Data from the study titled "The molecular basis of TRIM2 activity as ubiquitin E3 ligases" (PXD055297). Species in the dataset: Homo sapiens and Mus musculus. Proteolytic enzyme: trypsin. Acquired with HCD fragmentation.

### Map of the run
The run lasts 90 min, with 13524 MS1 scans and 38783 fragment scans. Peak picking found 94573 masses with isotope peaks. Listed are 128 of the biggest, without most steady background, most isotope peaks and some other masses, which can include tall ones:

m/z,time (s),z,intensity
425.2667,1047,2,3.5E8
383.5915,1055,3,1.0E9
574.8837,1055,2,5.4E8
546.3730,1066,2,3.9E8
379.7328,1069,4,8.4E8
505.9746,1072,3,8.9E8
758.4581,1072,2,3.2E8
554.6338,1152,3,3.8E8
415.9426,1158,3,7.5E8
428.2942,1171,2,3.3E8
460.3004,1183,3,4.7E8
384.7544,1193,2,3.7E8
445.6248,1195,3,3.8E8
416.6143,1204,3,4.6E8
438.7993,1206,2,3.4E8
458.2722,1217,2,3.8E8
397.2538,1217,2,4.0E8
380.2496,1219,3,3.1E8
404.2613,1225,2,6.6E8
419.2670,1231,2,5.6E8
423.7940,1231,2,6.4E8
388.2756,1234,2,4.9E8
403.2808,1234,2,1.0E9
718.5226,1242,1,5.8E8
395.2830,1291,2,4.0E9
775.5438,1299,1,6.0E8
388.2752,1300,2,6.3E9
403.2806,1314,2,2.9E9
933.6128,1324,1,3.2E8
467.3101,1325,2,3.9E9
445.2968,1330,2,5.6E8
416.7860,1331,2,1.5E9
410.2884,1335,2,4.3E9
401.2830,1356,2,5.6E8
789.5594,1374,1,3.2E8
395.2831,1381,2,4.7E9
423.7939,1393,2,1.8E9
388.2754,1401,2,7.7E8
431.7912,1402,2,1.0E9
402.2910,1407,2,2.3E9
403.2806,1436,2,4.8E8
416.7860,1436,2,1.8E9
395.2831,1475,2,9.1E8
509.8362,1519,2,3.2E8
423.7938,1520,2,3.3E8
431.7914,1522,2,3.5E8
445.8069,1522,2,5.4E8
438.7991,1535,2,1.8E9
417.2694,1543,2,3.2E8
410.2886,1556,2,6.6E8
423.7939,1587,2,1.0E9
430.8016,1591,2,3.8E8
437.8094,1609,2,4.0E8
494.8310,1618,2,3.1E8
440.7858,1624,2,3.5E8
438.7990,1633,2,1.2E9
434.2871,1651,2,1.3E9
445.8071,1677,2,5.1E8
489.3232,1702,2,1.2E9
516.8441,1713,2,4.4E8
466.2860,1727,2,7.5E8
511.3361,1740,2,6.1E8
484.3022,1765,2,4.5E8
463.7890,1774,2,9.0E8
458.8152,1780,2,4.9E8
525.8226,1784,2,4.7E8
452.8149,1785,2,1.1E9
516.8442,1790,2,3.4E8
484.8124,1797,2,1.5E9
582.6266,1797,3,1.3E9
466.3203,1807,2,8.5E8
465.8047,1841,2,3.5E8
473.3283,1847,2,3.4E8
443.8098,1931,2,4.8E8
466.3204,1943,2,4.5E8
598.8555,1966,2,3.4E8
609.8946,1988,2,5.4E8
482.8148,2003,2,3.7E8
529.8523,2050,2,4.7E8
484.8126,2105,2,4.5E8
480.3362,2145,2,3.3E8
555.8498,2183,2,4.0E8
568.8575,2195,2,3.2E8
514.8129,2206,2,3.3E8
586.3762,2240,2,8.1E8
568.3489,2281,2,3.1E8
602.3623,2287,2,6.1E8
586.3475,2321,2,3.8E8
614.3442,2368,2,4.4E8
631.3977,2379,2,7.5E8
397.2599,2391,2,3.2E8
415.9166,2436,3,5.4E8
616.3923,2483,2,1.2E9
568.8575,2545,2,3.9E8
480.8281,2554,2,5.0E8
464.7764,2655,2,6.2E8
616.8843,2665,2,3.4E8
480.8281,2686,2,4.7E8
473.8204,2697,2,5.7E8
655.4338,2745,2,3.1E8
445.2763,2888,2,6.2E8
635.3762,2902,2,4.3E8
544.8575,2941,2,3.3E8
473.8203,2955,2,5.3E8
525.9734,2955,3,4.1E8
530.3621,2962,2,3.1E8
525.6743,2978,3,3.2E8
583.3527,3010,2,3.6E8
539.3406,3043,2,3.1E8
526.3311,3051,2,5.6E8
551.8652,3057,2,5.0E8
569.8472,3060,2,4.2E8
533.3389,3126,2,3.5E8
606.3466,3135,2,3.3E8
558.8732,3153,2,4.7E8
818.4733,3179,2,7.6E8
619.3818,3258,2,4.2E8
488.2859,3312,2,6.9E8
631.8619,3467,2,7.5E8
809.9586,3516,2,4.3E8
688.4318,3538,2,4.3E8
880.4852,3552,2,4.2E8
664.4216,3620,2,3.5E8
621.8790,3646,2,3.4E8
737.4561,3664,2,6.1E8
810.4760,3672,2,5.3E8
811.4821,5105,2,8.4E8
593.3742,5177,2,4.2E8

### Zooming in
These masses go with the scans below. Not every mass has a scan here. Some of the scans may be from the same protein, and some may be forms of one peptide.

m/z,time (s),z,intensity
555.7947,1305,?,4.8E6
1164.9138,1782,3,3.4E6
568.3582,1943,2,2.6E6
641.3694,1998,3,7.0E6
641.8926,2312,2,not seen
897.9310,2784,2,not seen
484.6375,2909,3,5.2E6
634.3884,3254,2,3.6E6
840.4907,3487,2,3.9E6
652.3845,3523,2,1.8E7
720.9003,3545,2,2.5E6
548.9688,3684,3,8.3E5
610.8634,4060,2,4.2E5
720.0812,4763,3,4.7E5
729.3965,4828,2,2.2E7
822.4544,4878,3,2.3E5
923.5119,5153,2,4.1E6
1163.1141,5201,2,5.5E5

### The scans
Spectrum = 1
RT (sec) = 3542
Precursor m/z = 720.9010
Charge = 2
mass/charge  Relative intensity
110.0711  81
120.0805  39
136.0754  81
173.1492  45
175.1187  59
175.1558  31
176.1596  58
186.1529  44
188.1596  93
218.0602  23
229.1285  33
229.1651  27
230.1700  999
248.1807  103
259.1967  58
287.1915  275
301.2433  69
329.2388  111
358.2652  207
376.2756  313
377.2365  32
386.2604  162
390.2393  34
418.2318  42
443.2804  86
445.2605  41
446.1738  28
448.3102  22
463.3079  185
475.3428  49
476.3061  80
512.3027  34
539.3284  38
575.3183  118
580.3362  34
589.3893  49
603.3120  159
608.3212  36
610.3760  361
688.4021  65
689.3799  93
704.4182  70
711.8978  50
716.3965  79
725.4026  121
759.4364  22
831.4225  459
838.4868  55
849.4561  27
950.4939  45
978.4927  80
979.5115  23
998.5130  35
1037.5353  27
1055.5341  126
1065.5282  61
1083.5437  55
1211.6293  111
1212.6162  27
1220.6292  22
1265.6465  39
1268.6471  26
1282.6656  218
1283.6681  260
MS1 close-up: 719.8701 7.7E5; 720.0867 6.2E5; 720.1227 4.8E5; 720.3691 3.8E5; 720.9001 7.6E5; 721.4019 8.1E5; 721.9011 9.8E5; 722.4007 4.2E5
Suggested sequence: [TMT6plex]-GVGC[Carbamidomethyl]LDFSK[TMT6plex]
Match confidence: firm, 99%
Other possibilities: nothing close
Source protein: Echinoderm microtubule-associated protein-like 4 (Eml4, Q3UMY5)
Ion assignments: 376.2756 is y1 | 463.3079 is y2 | 610.3760 is y3 | 725.4026 is y4 | 838.4868 is y5 | 998.5130 is y6 | 1055.5341 is y7 | 287.1915 is b1 | 386.2604 is b2 | 443.2804 is b3 | 603.3120 is b4 | 716.3965 is b5 | 831.4225 is b6 | 978.4927 is b7 | 1065.5282 is b8 | 1037.5353 is y7-H2O | 259.1967 is a1 | 358.2652 is a2 | 575.3183 is a4 | 688.4021 is a5 | 950.4939 is a7 | 711.8978 is precursor-H2O^2 | 218.0602 is int(GC[Carbamidomethyl]) | 446.1738 is int(GC[Carbamidomethyl]LD) | 120.0805 is F immonium | 230.1700 is cleaved tag

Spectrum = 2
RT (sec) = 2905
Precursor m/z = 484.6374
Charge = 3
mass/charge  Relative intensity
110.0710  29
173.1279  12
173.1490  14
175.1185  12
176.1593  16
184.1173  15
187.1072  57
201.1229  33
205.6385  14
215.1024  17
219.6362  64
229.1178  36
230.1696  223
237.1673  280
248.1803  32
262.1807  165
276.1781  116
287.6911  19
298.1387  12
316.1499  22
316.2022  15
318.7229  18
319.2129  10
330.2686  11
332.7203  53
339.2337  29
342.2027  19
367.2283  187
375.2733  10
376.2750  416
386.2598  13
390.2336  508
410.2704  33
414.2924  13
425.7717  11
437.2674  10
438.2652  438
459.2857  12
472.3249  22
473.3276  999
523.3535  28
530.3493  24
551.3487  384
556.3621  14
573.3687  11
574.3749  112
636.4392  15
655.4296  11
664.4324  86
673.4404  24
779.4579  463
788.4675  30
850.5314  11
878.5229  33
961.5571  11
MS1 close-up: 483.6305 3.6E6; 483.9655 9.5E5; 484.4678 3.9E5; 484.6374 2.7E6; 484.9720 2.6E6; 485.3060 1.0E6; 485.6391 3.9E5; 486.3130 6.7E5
Suggested sequence: [TMT6plex]-HALLDVTPK[TMT6plex]
Match confidence: firm, 99%
Other possibilities: nothing close
Source protein: Tight junction protein 2 (Tjp2, Q9Z0U1)
Ion assignments: 376.2750 is y1 | 473.3276 is y2 | 237.1673 is y2^2 | 574.3749 is y3 | 287.6911 is y3^2 | 673.4404 is y4 | 788.4675 is y5 | 367.2283 is b1 | 184.1173 is b1^2 | 438.2652 is b2 | 219.6362 is b2^2 | 551.3487 is b3 | 276.1781 is b3^2 | 664.4324 is b4 | 332.7203 is b4^2 | 779.4579 is b5 | 390.2336 is b5^2 | 878.5229 is b6 | 556.3621 is y3-H2O | 655.4296 is y4-H2O | 961.5571 is b7-H2O | 339.2337 is a1 | 410.2704 is a2 | 523.3535 is a3 | 636.4392 is a4 | 850.5314 is a6 | 173.1279 is int(VT-CO) | 187.1072 is int(DV-CO) | 201.1229 is int(VT) | 215.1024 is int(DV) | 229.1178 is int(LD) | 298.1387 is int(DVT-H2O) | 316.1499 is int(DVT) | 342.2027 is int(LLD) | 110.0710 is H immonium | 230.1696 is cleaved tag

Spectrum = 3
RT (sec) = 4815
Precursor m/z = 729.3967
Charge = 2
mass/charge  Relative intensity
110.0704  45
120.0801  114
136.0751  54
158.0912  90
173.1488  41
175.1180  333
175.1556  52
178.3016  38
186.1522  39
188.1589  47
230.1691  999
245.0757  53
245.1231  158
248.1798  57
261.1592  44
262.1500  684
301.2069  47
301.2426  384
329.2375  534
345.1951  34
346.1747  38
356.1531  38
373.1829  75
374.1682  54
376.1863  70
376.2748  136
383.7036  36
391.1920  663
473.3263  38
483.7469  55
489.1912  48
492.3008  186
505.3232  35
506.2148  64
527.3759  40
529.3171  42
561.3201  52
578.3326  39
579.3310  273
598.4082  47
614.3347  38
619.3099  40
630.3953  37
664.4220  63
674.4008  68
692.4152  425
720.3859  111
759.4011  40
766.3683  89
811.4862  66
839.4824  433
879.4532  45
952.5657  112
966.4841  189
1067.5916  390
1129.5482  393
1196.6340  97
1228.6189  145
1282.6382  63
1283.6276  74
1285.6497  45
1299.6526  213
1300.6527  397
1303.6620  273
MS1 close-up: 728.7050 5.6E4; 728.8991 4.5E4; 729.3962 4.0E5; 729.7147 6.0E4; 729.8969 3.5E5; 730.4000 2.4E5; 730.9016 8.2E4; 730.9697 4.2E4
Suggested sequence: [TMT6plex]-VYSLFLDESR
Match confidence: firm, 99%
Other possibilities: nothing close
Source protein: RuvB-like 2 (Ruvbl2, Q9WTM5)
Ion assignments: 175.1180 is y1 | 262.1500 is y2 | 391.1920 is y3 | 506.2148 is y4 | 766.3683 is y6 | 879.4532 is y7 | 966.4841 is y8 | 483.7469 is y8^2 | 1129.5482 is y9 | 329.2375 is b1 | 492.3008 is b2 | 579.3310 is b3 | 692.4152 is b4 | 839.4824 is b5 | 952.5657 is b6 | 1067.5916 is b7 | 1196.6340 is b8 | 158.0912 is y1-NH3 | 245.1231 is y2-NH3 | 373.1829 is y3-H2O | 374.1682 is y3-NH3 | 489.1912 is y4-NH3 | 561.3201 is b3-H2O | 674.4008 is b4-H2O | 301.2426 is a1 | 664.4220 is a4 | 811.4862 is a5 | 720.3859 is precursor-H2O^2 | 245.0757 is int(DE) | 261.1592 is int(LF) | 376.1863 is int(FLD) | 120.0801 is F immonium | 136.0751 is Y immonium | 230.1691 is cleaved tag

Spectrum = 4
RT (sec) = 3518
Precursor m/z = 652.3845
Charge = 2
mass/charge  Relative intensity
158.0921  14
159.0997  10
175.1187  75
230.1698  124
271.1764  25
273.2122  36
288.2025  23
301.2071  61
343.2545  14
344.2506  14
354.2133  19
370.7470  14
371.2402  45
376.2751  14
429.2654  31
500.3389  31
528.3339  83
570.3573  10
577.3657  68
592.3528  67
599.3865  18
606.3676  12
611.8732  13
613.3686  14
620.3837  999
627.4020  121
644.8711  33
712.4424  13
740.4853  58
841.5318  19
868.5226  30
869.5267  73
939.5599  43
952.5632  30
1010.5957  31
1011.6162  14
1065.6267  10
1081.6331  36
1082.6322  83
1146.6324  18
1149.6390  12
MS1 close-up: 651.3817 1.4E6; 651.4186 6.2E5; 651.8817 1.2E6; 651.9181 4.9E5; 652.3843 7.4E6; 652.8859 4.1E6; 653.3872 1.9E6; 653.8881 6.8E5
Suggested sequence: [TMT6plex]-AAGVVLEM[Oxidation]IR
Match confidence: firm, 99%
Other possibilities: nothing close
Source protein: RuvB-like 2 (Ruvbl2, Q9WTM5)
Ion assignments: 175.1187 is y1 | 288.2025 is y2 | 301.2071 is b1 | 429.2654 is b3 | 528.3339 is b4 | 627.4020 is b5 | 740.4853 is b6 | 869.5267 is b7 | 158.0921 is y1-NH3 | 271.1764 is y2-NH3 | 371.2402 is y3-CH4SO | 613.3686 is y5-CH4SO | 868.5226 is y8-CH4SO | 939.5599 is y9-CH4SO | 952.5632 is b8-CH4SO | 273.2122 is a1 | 344.2506 is a2 | 500.3389 is a4 | 841.5318 is a7 | 620.3837 is precursor-CH4SO^2 | 230.1698 is cleaved tag

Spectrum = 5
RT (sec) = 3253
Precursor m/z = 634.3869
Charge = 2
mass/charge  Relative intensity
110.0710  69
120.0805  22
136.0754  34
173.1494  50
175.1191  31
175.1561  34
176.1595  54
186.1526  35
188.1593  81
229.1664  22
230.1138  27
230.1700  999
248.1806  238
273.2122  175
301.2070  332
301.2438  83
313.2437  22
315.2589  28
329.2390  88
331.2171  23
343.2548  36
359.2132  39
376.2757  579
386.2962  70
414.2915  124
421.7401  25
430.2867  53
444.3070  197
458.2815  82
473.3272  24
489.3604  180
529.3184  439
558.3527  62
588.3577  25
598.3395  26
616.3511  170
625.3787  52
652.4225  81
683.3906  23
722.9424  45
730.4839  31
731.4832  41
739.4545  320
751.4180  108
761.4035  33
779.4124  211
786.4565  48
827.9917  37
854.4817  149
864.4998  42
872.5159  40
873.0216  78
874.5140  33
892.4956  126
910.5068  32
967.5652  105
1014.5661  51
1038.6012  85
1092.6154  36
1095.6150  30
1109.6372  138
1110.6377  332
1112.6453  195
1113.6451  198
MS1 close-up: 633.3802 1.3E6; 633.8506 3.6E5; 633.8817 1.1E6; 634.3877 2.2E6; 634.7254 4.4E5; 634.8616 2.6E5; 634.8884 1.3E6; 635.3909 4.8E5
Suggested sequence: [TMT6plex]-AIDSYIK[TMT6plex]
Match confidence: firm, 99%
Other possibilities: nothing close
Source protein: Clathrin heavy chain 1 (Cltc, Q68FD5)
Ion assignments: 376.2757 is y1 | 489.3604 is y2 | 652.4225 is y3 | 739.4545 is y4 | 854.4817 is y5 | 967.5652 is y6 | 301.2070 is b1 | 414.2915 is b2 | 529.3184 is b3 | 616.3511 is b4 | 779.4124 is b5 | 892.4956 is b6 | 598.3395 is b4-H2O | 761.4035 is b5-H2O | 273.2122 is a1 | 386.2962 is a2 | 588.3577 is a4 | 751.4180 is a5 | 864.4998 is a6 | 625.3787 is precursor-H2O^2 | 136.0754 is Y immonium | 230.1700 is cleaved tag

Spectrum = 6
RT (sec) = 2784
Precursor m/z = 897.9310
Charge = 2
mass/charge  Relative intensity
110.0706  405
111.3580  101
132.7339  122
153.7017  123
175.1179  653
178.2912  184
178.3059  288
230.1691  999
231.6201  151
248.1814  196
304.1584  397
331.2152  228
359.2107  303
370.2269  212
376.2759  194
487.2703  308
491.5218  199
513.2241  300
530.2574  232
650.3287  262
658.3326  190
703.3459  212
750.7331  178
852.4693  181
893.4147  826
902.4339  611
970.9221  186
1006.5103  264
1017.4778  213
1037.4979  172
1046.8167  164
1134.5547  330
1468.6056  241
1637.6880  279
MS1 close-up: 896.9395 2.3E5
Suggested sequence: [TMT6plex]-EQYQDLQMPEER
Match confidence: firm, 99%
Other possibilities: nothing close
Source protein: Plakophilin-2 (Pkp2, Q9CQ73)
Ion assignments: 175.1179 is y1 | 304.1584 is y2 | 530.2574 is y4 | 902.4339 is y7 | 1017.4778 is y8 | 359.2107 is b1 | 487.2703 is b2 | 650.3287 is b3 | 893.4147 is b5 | 1006.5103 is b6 | 1134.5547 is b7 | 513.2241 is y4-NH3 | 331.2152 is a1 | 230.1691 is cleaved tag

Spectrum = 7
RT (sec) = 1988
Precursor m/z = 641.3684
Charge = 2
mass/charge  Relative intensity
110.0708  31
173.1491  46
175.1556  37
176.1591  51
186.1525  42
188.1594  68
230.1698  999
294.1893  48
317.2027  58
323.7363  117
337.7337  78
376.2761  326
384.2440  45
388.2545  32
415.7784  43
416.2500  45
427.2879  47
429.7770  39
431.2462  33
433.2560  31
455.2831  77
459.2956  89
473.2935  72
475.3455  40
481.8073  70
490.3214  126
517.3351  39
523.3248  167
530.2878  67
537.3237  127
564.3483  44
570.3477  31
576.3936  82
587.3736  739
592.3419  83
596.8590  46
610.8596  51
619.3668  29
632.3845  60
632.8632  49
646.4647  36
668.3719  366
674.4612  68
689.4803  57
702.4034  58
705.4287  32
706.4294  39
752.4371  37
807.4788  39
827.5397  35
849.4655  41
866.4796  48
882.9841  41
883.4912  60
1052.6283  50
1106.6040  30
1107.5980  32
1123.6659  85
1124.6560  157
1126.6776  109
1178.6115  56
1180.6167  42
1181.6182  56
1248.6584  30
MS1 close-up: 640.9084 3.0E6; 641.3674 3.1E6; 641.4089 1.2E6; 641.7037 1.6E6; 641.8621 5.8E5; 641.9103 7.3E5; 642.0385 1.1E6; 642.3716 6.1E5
Suggested sequence: [TMT6plex]-WNSSTTK[TMT6plex]
Match confidence: good, 90%
Other possibilities: nothing close
Source protein: Zinc finger protein 518B (Znf518b, B2RRE4)
Ion assignments: 376.2761 is y1 | 752.4371 is y5 | 866.4796 is y6 | 416.2500 is b1 | 530.2878 is b2 | 388.2545 is a1 | 230.1698 is cleaved tag

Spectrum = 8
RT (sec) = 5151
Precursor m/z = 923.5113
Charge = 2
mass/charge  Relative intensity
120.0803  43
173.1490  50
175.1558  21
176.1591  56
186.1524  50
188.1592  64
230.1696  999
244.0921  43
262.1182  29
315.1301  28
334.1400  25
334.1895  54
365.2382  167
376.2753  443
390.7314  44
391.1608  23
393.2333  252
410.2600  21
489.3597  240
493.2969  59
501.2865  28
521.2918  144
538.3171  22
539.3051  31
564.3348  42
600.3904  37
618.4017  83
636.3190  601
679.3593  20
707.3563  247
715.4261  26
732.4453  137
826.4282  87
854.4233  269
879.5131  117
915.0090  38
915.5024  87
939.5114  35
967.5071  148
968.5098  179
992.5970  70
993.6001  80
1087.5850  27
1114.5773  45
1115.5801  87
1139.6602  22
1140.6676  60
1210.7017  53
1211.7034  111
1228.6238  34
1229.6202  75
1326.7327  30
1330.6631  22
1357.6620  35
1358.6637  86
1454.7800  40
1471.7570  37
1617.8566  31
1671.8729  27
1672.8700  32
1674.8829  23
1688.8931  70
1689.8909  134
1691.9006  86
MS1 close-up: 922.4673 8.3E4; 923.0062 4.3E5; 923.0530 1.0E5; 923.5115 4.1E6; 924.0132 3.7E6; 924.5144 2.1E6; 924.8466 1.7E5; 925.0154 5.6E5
Suggested sequence: [TMT6plex]-YQDAFLFNELK[TMT6plex]
Match confidence: firm, 99%
Other possibilities: nothing close
Source protein: RuvB-like 2 (Ruvbl2, Q9WTM5)
Ion assignments: 376.2753 is y1 | 489.3597 is y2 | 618.4017 is y3 | 732.4453 is y4 | 879.5131 is y5 | 992.5970 is y6 | 1139.6602 is y7 | 1210.7017 is y8 | 393.2333 is b1 | 521.2918 is b2 | 636.3190 is b3 | 707.3563 is b4 | 854.4233 is b5 | 967.5071 is b6 | 1114.5773 is b7 | 1228.6238 is b8 | 1357.6620 is b9 | 600.3904 is y3-H2O | 365.2382 is a1 | 493.2969 is a2 | 679.3593 is a4 | 826.4282 is a5 | 939.5114 is a6 | 244.0921 is int(QD) | 262.1182 is int(FN) | 315.1301 is int(QDA) | 334.1400 is int(DAF) | 391.1608 is int(FNE) | 120.0803 is F immonium | 230.1696 is cleaved tag | 968.5098 is b6 iso1 | 993.6001 is y6 iso1

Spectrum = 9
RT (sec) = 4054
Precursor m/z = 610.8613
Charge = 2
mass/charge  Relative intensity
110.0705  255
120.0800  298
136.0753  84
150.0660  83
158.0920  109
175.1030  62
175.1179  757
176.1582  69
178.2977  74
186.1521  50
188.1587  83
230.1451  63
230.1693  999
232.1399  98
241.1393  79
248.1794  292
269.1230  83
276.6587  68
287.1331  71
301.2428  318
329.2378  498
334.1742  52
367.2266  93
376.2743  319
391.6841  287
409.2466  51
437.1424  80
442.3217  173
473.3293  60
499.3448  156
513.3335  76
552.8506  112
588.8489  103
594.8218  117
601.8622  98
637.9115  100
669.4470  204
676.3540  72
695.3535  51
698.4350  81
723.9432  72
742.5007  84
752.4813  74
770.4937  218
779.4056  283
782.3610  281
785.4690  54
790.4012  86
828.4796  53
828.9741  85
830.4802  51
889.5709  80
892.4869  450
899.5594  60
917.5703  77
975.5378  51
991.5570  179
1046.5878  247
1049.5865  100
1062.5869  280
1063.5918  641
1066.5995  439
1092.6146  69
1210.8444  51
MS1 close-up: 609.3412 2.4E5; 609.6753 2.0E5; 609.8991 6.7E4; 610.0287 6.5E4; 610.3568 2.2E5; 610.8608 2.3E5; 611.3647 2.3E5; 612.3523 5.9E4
Suggested sequence: [TMT6plex]-VIGLGTFER
Match confidence: firm, 99%
Other possibilities: nothing close
Source protein: Echinoderm microtubule-associated protein-like 4 (Eml4, Q3UMY5)
Ion assignments: 175.1179 is y1 | 779.4056 is y7 | 892.4869 is y8 | 329.2378 is b1 | 442.3217 is b2 | 499.3448 is b3 | 669.4470 is b5 | 770.4937 is b6 | 917.5703 is b7 | 1046.5878 is b8 | 158.0920 is y1-NH3 | 287.1331 is y2-NH3 | 752.4813 is b6-H2O | 899.5594 is b7-H2O | 301.2428 is a1 | 742.5007 is a6 | 889.5709 is a7 | 601.8622 is precursor-H2O^2 | 120.0800 is F immonium | 230.1693 is cleaved tag

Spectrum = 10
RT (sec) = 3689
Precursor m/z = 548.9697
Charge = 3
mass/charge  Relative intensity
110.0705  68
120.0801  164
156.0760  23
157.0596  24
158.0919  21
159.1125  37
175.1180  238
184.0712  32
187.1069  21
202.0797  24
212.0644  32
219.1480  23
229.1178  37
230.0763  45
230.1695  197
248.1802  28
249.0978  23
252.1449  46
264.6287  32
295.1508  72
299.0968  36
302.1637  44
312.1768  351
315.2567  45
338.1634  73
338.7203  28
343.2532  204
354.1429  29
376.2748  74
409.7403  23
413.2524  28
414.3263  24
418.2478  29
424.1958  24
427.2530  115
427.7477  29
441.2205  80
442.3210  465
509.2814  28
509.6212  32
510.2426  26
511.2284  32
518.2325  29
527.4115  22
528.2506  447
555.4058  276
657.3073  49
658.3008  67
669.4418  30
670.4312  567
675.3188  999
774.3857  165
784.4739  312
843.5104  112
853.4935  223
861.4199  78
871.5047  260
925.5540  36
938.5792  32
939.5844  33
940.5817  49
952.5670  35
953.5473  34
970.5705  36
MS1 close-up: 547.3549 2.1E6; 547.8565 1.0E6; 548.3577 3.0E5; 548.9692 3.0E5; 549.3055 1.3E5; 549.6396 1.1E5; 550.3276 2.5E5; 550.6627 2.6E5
Suggested sequence: [TMT6plex]-IVLDNSVFSEHR
Match confidence: firm, 99%
Other possibilities: nothing close
Source protein: Clathrin heavy chain 1 (Cltc, Q68FD5) (or a close relative)
Ion assignments: 175.1180 is y1 | 312.1768 is y2 | 441.2205 is y3 | 528.2506 is y4 | 264.6287 is y4^2 | 675.3188 is y5 | 338.1634 is y5^2 | 774.3857 is y6 | 861.4199 is y7 | 343.2532 is b1 | 442.3210 is b2 | 555.4058 is b3 | 670.4312 is b4 | 784.4739 is b5 | 871.5047 is b6 | 970.5705 is b7 | 158.0919 is y1-NH3 | 295.1508 is y2-NH3 | 424.1958 is y3-NH3 | 510.2426 is y4-H2O | 511.2284 is y4-NH3 | 657.3073 is y5-H2O | 853.4935 is b6-H2O | 952.5670 is b7-H2O | 953.5473 is b7-NH3 | 315.2567 is a1 | 414.3263 is a2 | 527.4115 is a3 | 843.5104 is a6 | 159.1125 is int(SV-CO) | 184.0712 is int(NS-H2O) | 187.1069 is int(SV) | 202.0797 is int(NS) | 229.1178 is int(LD) | 230.0763 is int(DN) | 110.0705 is H immonium | 120.0801 is F immonium | 230.1695 is cleaved tag

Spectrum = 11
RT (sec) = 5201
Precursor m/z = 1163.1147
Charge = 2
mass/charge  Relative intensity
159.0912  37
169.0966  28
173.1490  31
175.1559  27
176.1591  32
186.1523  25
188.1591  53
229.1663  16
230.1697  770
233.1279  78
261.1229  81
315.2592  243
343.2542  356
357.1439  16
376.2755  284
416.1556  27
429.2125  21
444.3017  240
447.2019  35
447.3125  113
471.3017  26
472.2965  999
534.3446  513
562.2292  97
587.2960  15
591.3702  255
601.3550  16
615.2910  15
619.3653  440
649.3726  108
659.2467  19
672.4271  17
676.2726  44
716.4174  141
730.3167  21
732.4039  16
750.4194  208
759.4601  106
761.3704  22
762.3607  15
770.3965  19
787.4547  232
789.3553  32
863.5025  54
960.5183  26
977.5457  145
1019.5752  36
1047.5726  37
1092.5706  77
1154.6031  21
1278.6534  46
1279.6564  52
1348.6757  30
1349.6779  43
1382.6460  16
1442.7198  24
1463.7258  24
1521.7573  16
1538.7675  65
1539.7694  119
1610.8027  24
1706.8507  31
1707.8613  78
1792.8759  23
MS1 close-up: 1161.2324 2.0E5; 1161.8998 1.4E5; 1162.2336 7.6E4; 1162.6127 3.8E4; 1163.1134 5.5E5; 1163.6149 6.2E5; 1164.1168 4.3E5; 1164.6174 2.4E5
Suggested sequence: [TMT6plex]-LEFPAPYWDNITDSAK[TMT6plex]
Match confidence: firm, 99%
Other possibilities: nothing close
Source protein: Serine/threonine-protein kinase DCLK2 (Dclk2, Q6PGN3)
Ion assignments: 376.2755 is y1 | 447.3125 is y2 | 534.3446 is y3 | 649.3726 is y4 | 750.4194 is y5 | 863.5025 is y6 | 977.5457 is y7 | 1092.5706 is y8 | 1278.6534 is y9 | 1538.7675 is y11 | 1706.8507 is y13 | 343.2542 is b1 | 472.2965 is b2 | 619.3653 is b3 | 716.4174 is b4 | 787.4547 is b5 | 1047.5726 is b7 | 1348.6757 is b9 | 732.4039 is y5-H2O | 960.5183 is y7-NH3 | 761.3704 is y11-NH3^2 | 601.3550 is b3-H2O | 315.2592 is a1 | 444.3017 is a2 | 591.3702 is a3 | 759.4601 is a5 | 1019.5752 is a7 | 1154.6031 is precursor-NH3^2 | 169.0966 is int(PA) | 233.1279 is int(PY-CO) | 261.1229 is int(PY) | 416.1556 is int(WDN) | 429.2125 is int(PAPY) | 447.2019 is int(PYW) | 562.2292 is int(PYWD) | 615.2910 is int(PAPYW) | 676.2726 is int(PYWDN) | 730.3167 is int(PAPYWD) | 789.3553 is int(PYWDNI) | 159.0912 is W immonium | 230.1697 is cleaved tag | 1279.6564 is y9 iso1 | 1349.6779 is b9 iso1 | 1539.7694 is y11 iso1

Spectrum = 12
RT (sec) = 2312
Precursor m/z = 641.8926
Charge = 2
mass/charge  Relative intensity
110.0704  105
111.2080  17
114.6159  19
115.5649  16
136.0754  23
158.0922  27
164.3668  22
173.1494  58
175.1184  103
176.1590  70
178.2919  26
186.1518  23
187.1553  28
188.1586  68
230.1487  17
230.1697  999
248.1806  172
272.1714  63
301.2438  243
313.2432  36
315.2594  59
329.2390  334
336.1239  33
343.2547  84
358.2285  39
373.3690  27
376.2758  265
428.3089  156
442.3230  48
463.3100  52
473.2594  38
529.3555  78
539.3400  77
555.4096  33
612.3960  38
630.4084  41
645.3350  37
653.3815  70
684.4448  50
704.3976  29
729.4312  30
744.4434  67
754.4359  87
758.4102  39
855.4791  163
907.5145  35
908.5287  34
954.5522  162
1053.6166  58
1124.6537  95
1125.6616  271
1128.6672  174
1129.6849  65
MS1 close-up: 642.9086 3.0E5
Suggested sequence: [TMT6plex]-VVTTNYK[TMT6plex]
Match confidence: firm, 99%
Other possibilities: nothing close
Source protein: General transcription factor IIF subunit 2 (Gtf2f2, Q8R0A0)
Ion assignments: 376.2758 is y1 | 539.3400 is y2 | 653.3815 is y3 | 754.4359 is y4 | 855.4791 is y5 | 954.5522 is y6 | 329.2390 is b1 | 428.3089 is b2 | 529.3555 is b3 | 630.4084 is b4 | 744.4434 is b5 | 907.5145 is b6 | 612.3960 is b4-H2O | 301.2438 is a1 | 136.0754 is Y immonium | 230.1697 is cleaved tag

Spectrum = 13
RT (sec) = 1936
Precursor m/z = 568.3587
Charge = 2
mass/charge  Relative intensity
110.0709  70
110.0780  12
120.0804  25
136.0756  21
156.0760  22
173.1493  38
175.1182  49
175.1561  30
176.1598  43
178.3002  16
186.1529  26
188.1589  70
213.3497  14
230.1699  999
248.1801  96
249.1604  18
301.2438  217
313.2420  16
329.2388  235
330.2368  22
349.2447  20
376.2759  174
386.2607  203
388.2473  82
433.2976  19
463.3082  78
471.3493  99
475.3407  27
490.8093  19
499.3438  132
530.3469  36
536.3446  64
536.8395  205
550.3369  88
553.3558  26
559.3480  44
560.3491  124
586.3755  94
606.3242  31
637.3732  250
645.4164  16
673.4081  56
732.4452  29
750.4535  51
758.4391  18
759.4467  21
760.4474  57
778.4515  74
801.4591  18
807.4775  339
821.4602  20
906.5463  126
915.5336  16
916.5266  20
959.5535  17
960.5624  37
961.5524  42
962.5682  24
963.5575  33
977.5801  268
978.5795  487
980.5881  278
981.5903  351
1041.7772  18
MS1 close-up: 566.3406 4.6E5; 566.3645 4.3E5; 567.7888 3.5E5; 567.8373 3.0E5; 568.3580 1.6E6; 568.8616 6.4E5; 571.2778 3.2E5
Suggested sequence: unassigned

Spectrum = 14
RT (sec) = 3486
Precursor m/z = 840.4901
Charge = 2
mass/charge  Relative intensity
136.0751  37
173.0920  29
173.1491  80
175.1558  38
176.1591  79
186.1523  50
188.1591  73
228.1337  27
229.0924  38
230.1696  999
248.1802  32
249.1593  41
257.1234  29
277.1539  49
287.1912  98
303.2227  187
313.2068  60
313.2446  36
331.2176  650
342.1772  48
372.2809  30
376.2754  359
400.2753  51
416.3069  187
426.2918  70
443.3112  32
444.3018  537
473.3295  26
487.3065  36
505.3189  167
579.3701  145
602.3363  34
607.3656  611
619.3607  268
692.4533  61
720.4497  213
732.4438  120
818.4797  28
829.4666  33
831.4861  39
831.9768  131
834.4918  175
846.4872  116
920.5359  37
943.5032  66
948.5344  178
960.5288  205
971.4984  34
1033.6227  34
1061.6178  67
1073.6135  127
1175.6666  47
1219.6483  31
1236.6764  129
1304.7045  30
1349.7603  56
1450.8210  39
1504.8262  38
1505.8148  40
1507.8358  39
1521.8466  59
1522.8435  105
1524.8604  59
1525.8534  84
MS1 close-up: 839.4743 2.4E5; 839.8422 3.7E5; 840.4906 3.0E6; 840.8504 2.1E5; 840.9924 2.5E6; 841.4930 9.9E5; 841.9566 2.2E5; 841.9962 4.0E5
Suggested sequence: [TMT6plex]-TIYINNLNEK[TMT6plex]
Match confidence: firm, 99%
Other possibilities: nothing close
Source protein: U1 small nuclear ribonucleoprotein A (Snrpa, Q62189)
Ion assignments: 376.2754 is y1 | 505.3189 is y2 | 619.3607 is y3 | 732.4438 is y4 | 846.4872 is y5 | 960.5288 is y6 | 1073.6135 is y7 | 1236.6764 is y8 | 1349.7603 is y9 | 331.2176 is b1 | 444.3018 is b2 | 607.3656 is b3 | 720.4497 is b4 | 834.4918 is b5 | 948.5344 is b6 | 1061.6178 is b7 | 1175.6666 is b8 | 1304.7045 is b9 | 487.3065 is y2-H2O | 602.3363 is y3-NH3 | 829.4666 is y5-NH3 | 943.5032 is y6-NH3 | 1219.6483 is y8-NH3 | 426.2918 is b2-H2O | 303.2227 is a1 | 416.3069 is a2 | 579.3701 is a3 | 692.4533 is a4 | 920.5359 is a6 | 1033.6227 is a7 | 831.4861 is precursor-H2O^2 | 831.9768 is precursor-NH3^2 | 228.1337 is int(IN) | 229.0924 is int(NN) | 249.1593 is int(IY-CO) | 277.1539 is int(IY) | 342.1772 is int(INN) | 136.0751 is Y immonium | 230.1696 is cleaved tag

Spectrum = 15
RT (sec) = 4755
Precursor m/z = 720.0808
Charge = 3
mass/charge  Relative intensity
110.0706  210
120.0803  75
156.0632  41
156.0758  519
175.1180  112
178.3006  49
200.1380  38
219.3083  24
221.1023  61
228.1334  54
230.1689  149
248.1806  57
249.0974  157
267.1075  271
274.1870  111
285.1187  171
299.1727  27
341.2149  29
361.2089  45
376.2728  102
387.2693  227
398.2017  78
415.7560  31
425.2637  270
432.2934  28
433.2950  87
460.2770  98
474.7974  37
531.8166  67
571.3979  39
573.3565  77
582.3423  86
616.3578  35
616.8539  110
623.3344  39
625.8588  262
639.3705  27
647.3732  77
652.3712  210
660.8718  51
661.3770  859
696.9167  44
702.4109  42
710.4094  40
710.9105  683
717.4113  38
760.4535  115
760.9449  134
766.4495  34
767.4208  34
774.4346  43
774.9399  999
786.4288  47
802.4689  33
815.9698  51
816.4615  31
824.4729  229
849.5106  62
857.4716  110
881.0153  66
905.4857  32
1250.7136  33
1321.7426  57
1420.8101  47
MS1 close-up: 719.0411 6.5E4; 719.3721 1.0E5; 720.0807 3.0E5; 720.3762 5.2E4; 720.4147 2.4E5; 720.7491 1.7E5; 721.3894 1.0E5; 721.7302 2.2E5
Suggested sequence: [TMT6plex]-K[TMT6plex]FDVNTSAVQVLIEH
Match confidence: firm, 99%
Other possibilities: nothing close
Source protein: Clathrin heavy chain 1 (Cltc, Q68FD5)
Ion assignments: 156.0758 is y1 | 285.1187 is y2 | 398.2017 is y3 | 425.2637 is b3^2 | 474.7974 is b4^2 | 531.8166 is b5^2 | 582.3423 is b6^2 | 1250.7136 is b7 | 625.8588 is b7^2 | 1321.7426 is b8 | 661.3770 is b8^2 | 1420.8101 is b9 | 710.9105 is b9^2 | 774.9399 is b10^2 | 824.4729 is b11^2 | 881.0153 is b12^2 | 267.1075 is y2-H2O | 616.8539 is b7-H2O^2 | 652.3712 is b8-H2O^2 | 200.1380 is int(VQ-CO) | 228.1334 is int(VQ) | 299.1727 is int(AVQ) | 341.2149 is int(QVL) | 110.0706 is H immonium | 120.0803 is F immonium | 230.1689 is cleaved tag

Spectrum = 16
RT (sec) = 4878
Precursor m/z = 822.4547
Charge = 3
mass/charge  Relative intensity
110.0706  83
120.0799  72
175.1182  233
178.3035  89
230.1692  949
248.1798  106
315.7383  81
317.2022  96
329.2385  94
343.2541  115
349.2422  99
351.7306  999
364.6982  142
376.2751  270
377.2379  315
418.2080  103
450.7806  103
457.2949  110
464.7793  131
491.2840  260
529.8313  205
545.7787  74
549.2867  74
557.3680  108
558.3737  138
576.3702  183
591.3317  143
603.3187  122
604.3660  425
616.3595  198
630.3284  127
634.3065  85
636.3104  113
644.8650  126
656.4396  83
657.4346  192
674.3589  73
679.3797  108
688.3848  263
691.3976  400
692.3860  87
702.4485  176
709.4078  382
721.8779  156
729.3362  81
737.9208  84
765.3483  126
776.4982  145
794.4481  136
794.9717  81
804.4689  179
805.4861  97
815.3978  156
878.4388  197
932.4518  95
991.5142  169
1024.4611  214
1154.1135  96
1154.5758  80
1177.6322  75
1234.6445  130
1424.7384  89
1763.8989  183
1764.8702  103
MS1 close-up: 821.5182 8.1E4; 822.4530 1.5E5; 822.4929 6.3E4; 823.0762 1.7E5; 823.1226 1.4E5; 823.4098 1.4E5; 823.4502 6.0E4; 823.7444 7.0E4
Suggested sequence: [TMT6plex]-K[TMT6plex]DPELW[Trp->Kynurenin]GSVLLESNPYR
Match confidence: good, 90%
Other possibilities: nothing close
Source protein: Clathrin heavy chain 1 (Cltc, Q68FD5)
Ion assignments: 175.1182 is y1 | 549.2867 is y4 | 636.3104 is y5 | 765.3483 is y6 | 878.4388 is y7 | 991.5142 is y8 | 1177.6322 is y10 | 1234.6445 is y11 | 1424.7384 is y12 | 1763.8989 is y15 | 702.4485 is b2 | 351.7306 is b2^2 | 464.7793 is b4^2 | 616.3595 is b6^2 | 644.8650 is b7^2 | 688.3848 is b8^2 | 737.9208 is b9^2 | 794.4481 is b10^2 | 418.2080 is y3-NH3 | 679.3797 is b8-H2O^2 | 230.1692 is cleaved tag

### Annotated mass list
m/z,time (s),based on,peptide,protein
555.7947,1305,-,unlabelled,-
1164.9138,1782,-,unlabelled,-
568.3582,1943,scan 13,unlabelled,-
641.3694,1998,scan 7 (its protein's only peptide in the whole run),[TMT6plex]-WNSSTTK[TMT6plex],Znf518b (rests on one peptide)
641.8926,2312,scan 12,[TMT6plex]-VVTTNYK[TMT6plex],Gtf2f2
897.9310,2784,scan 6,[TMT6plex]-EQYQDLQMPEER,Pkp2
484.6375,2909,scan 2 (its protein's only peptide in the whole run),[TMT6plex]-HALLDVTPK[TMT6plex],Tjp2 (rests on one peptide)
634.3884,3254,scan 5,[TMT6plex]-AIDSYIK[TMT6plex],Cltc
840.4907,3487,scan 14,[TMT6plex]-TIYINNLNEK[TMT6plex],Snrpa
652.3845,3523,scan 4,[TMT6plex]-AAGVVLEM[Oxidation]IR,Ruvbl2
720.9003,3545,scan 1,[TMT6plex]-GVGC[Carbamidomethyl]LDFSK[TMT6plex],Eml4
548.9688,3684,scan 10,[TMT6plex]-IVLDNSVFSEHR,Cltc (or a close relative)
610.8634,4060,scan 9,[TMT6plex]-VIGLGTFER,Eml4
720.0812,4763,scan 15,[TMT6plex]-K[TMT6plex]FDVNTSAVQVLIEH,Cltc
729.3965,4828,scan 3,[TMT6plex]-VYSLFLDESR,Ruvbl2
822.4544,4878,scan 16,[TMT6plex]-K[TMT6plex]DPELW[Trp->Kynurenin]GSVLLESNPYR,Cltc
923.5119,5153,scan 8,[TMT6plex]-YQDAFLFNELK[TMT6plex],Ruvbl2
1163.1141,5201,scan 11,[TMT6plex]-LEFPAPYWDNITDSAK[TMT6plex],Dclk2

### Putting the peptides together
- Scans 1 and 9: 2 peptides of Echinoderm microtubule-associated protein-like 4 (Eml4, Q3UMY5). These scans cover residues 367-384 of its 988 residues.
- Scans 3, 4 and 8: 3 peptides of RuvB-like 2 (Ruvbl2, Q9WTM5). These scans cover residues 55-64, 429-438 and 446-456 of its 463 residues.
- Scans 5, 10, 15 and 16: 4 peptides of Clathrin heavy chain 1 (Cltc, Q68FD5). These scans cover residues 951-967, 1011-1022, 1074-1088 and 1124-1130 of its 1675 residues. 1 of the peptides could also come from a close relative.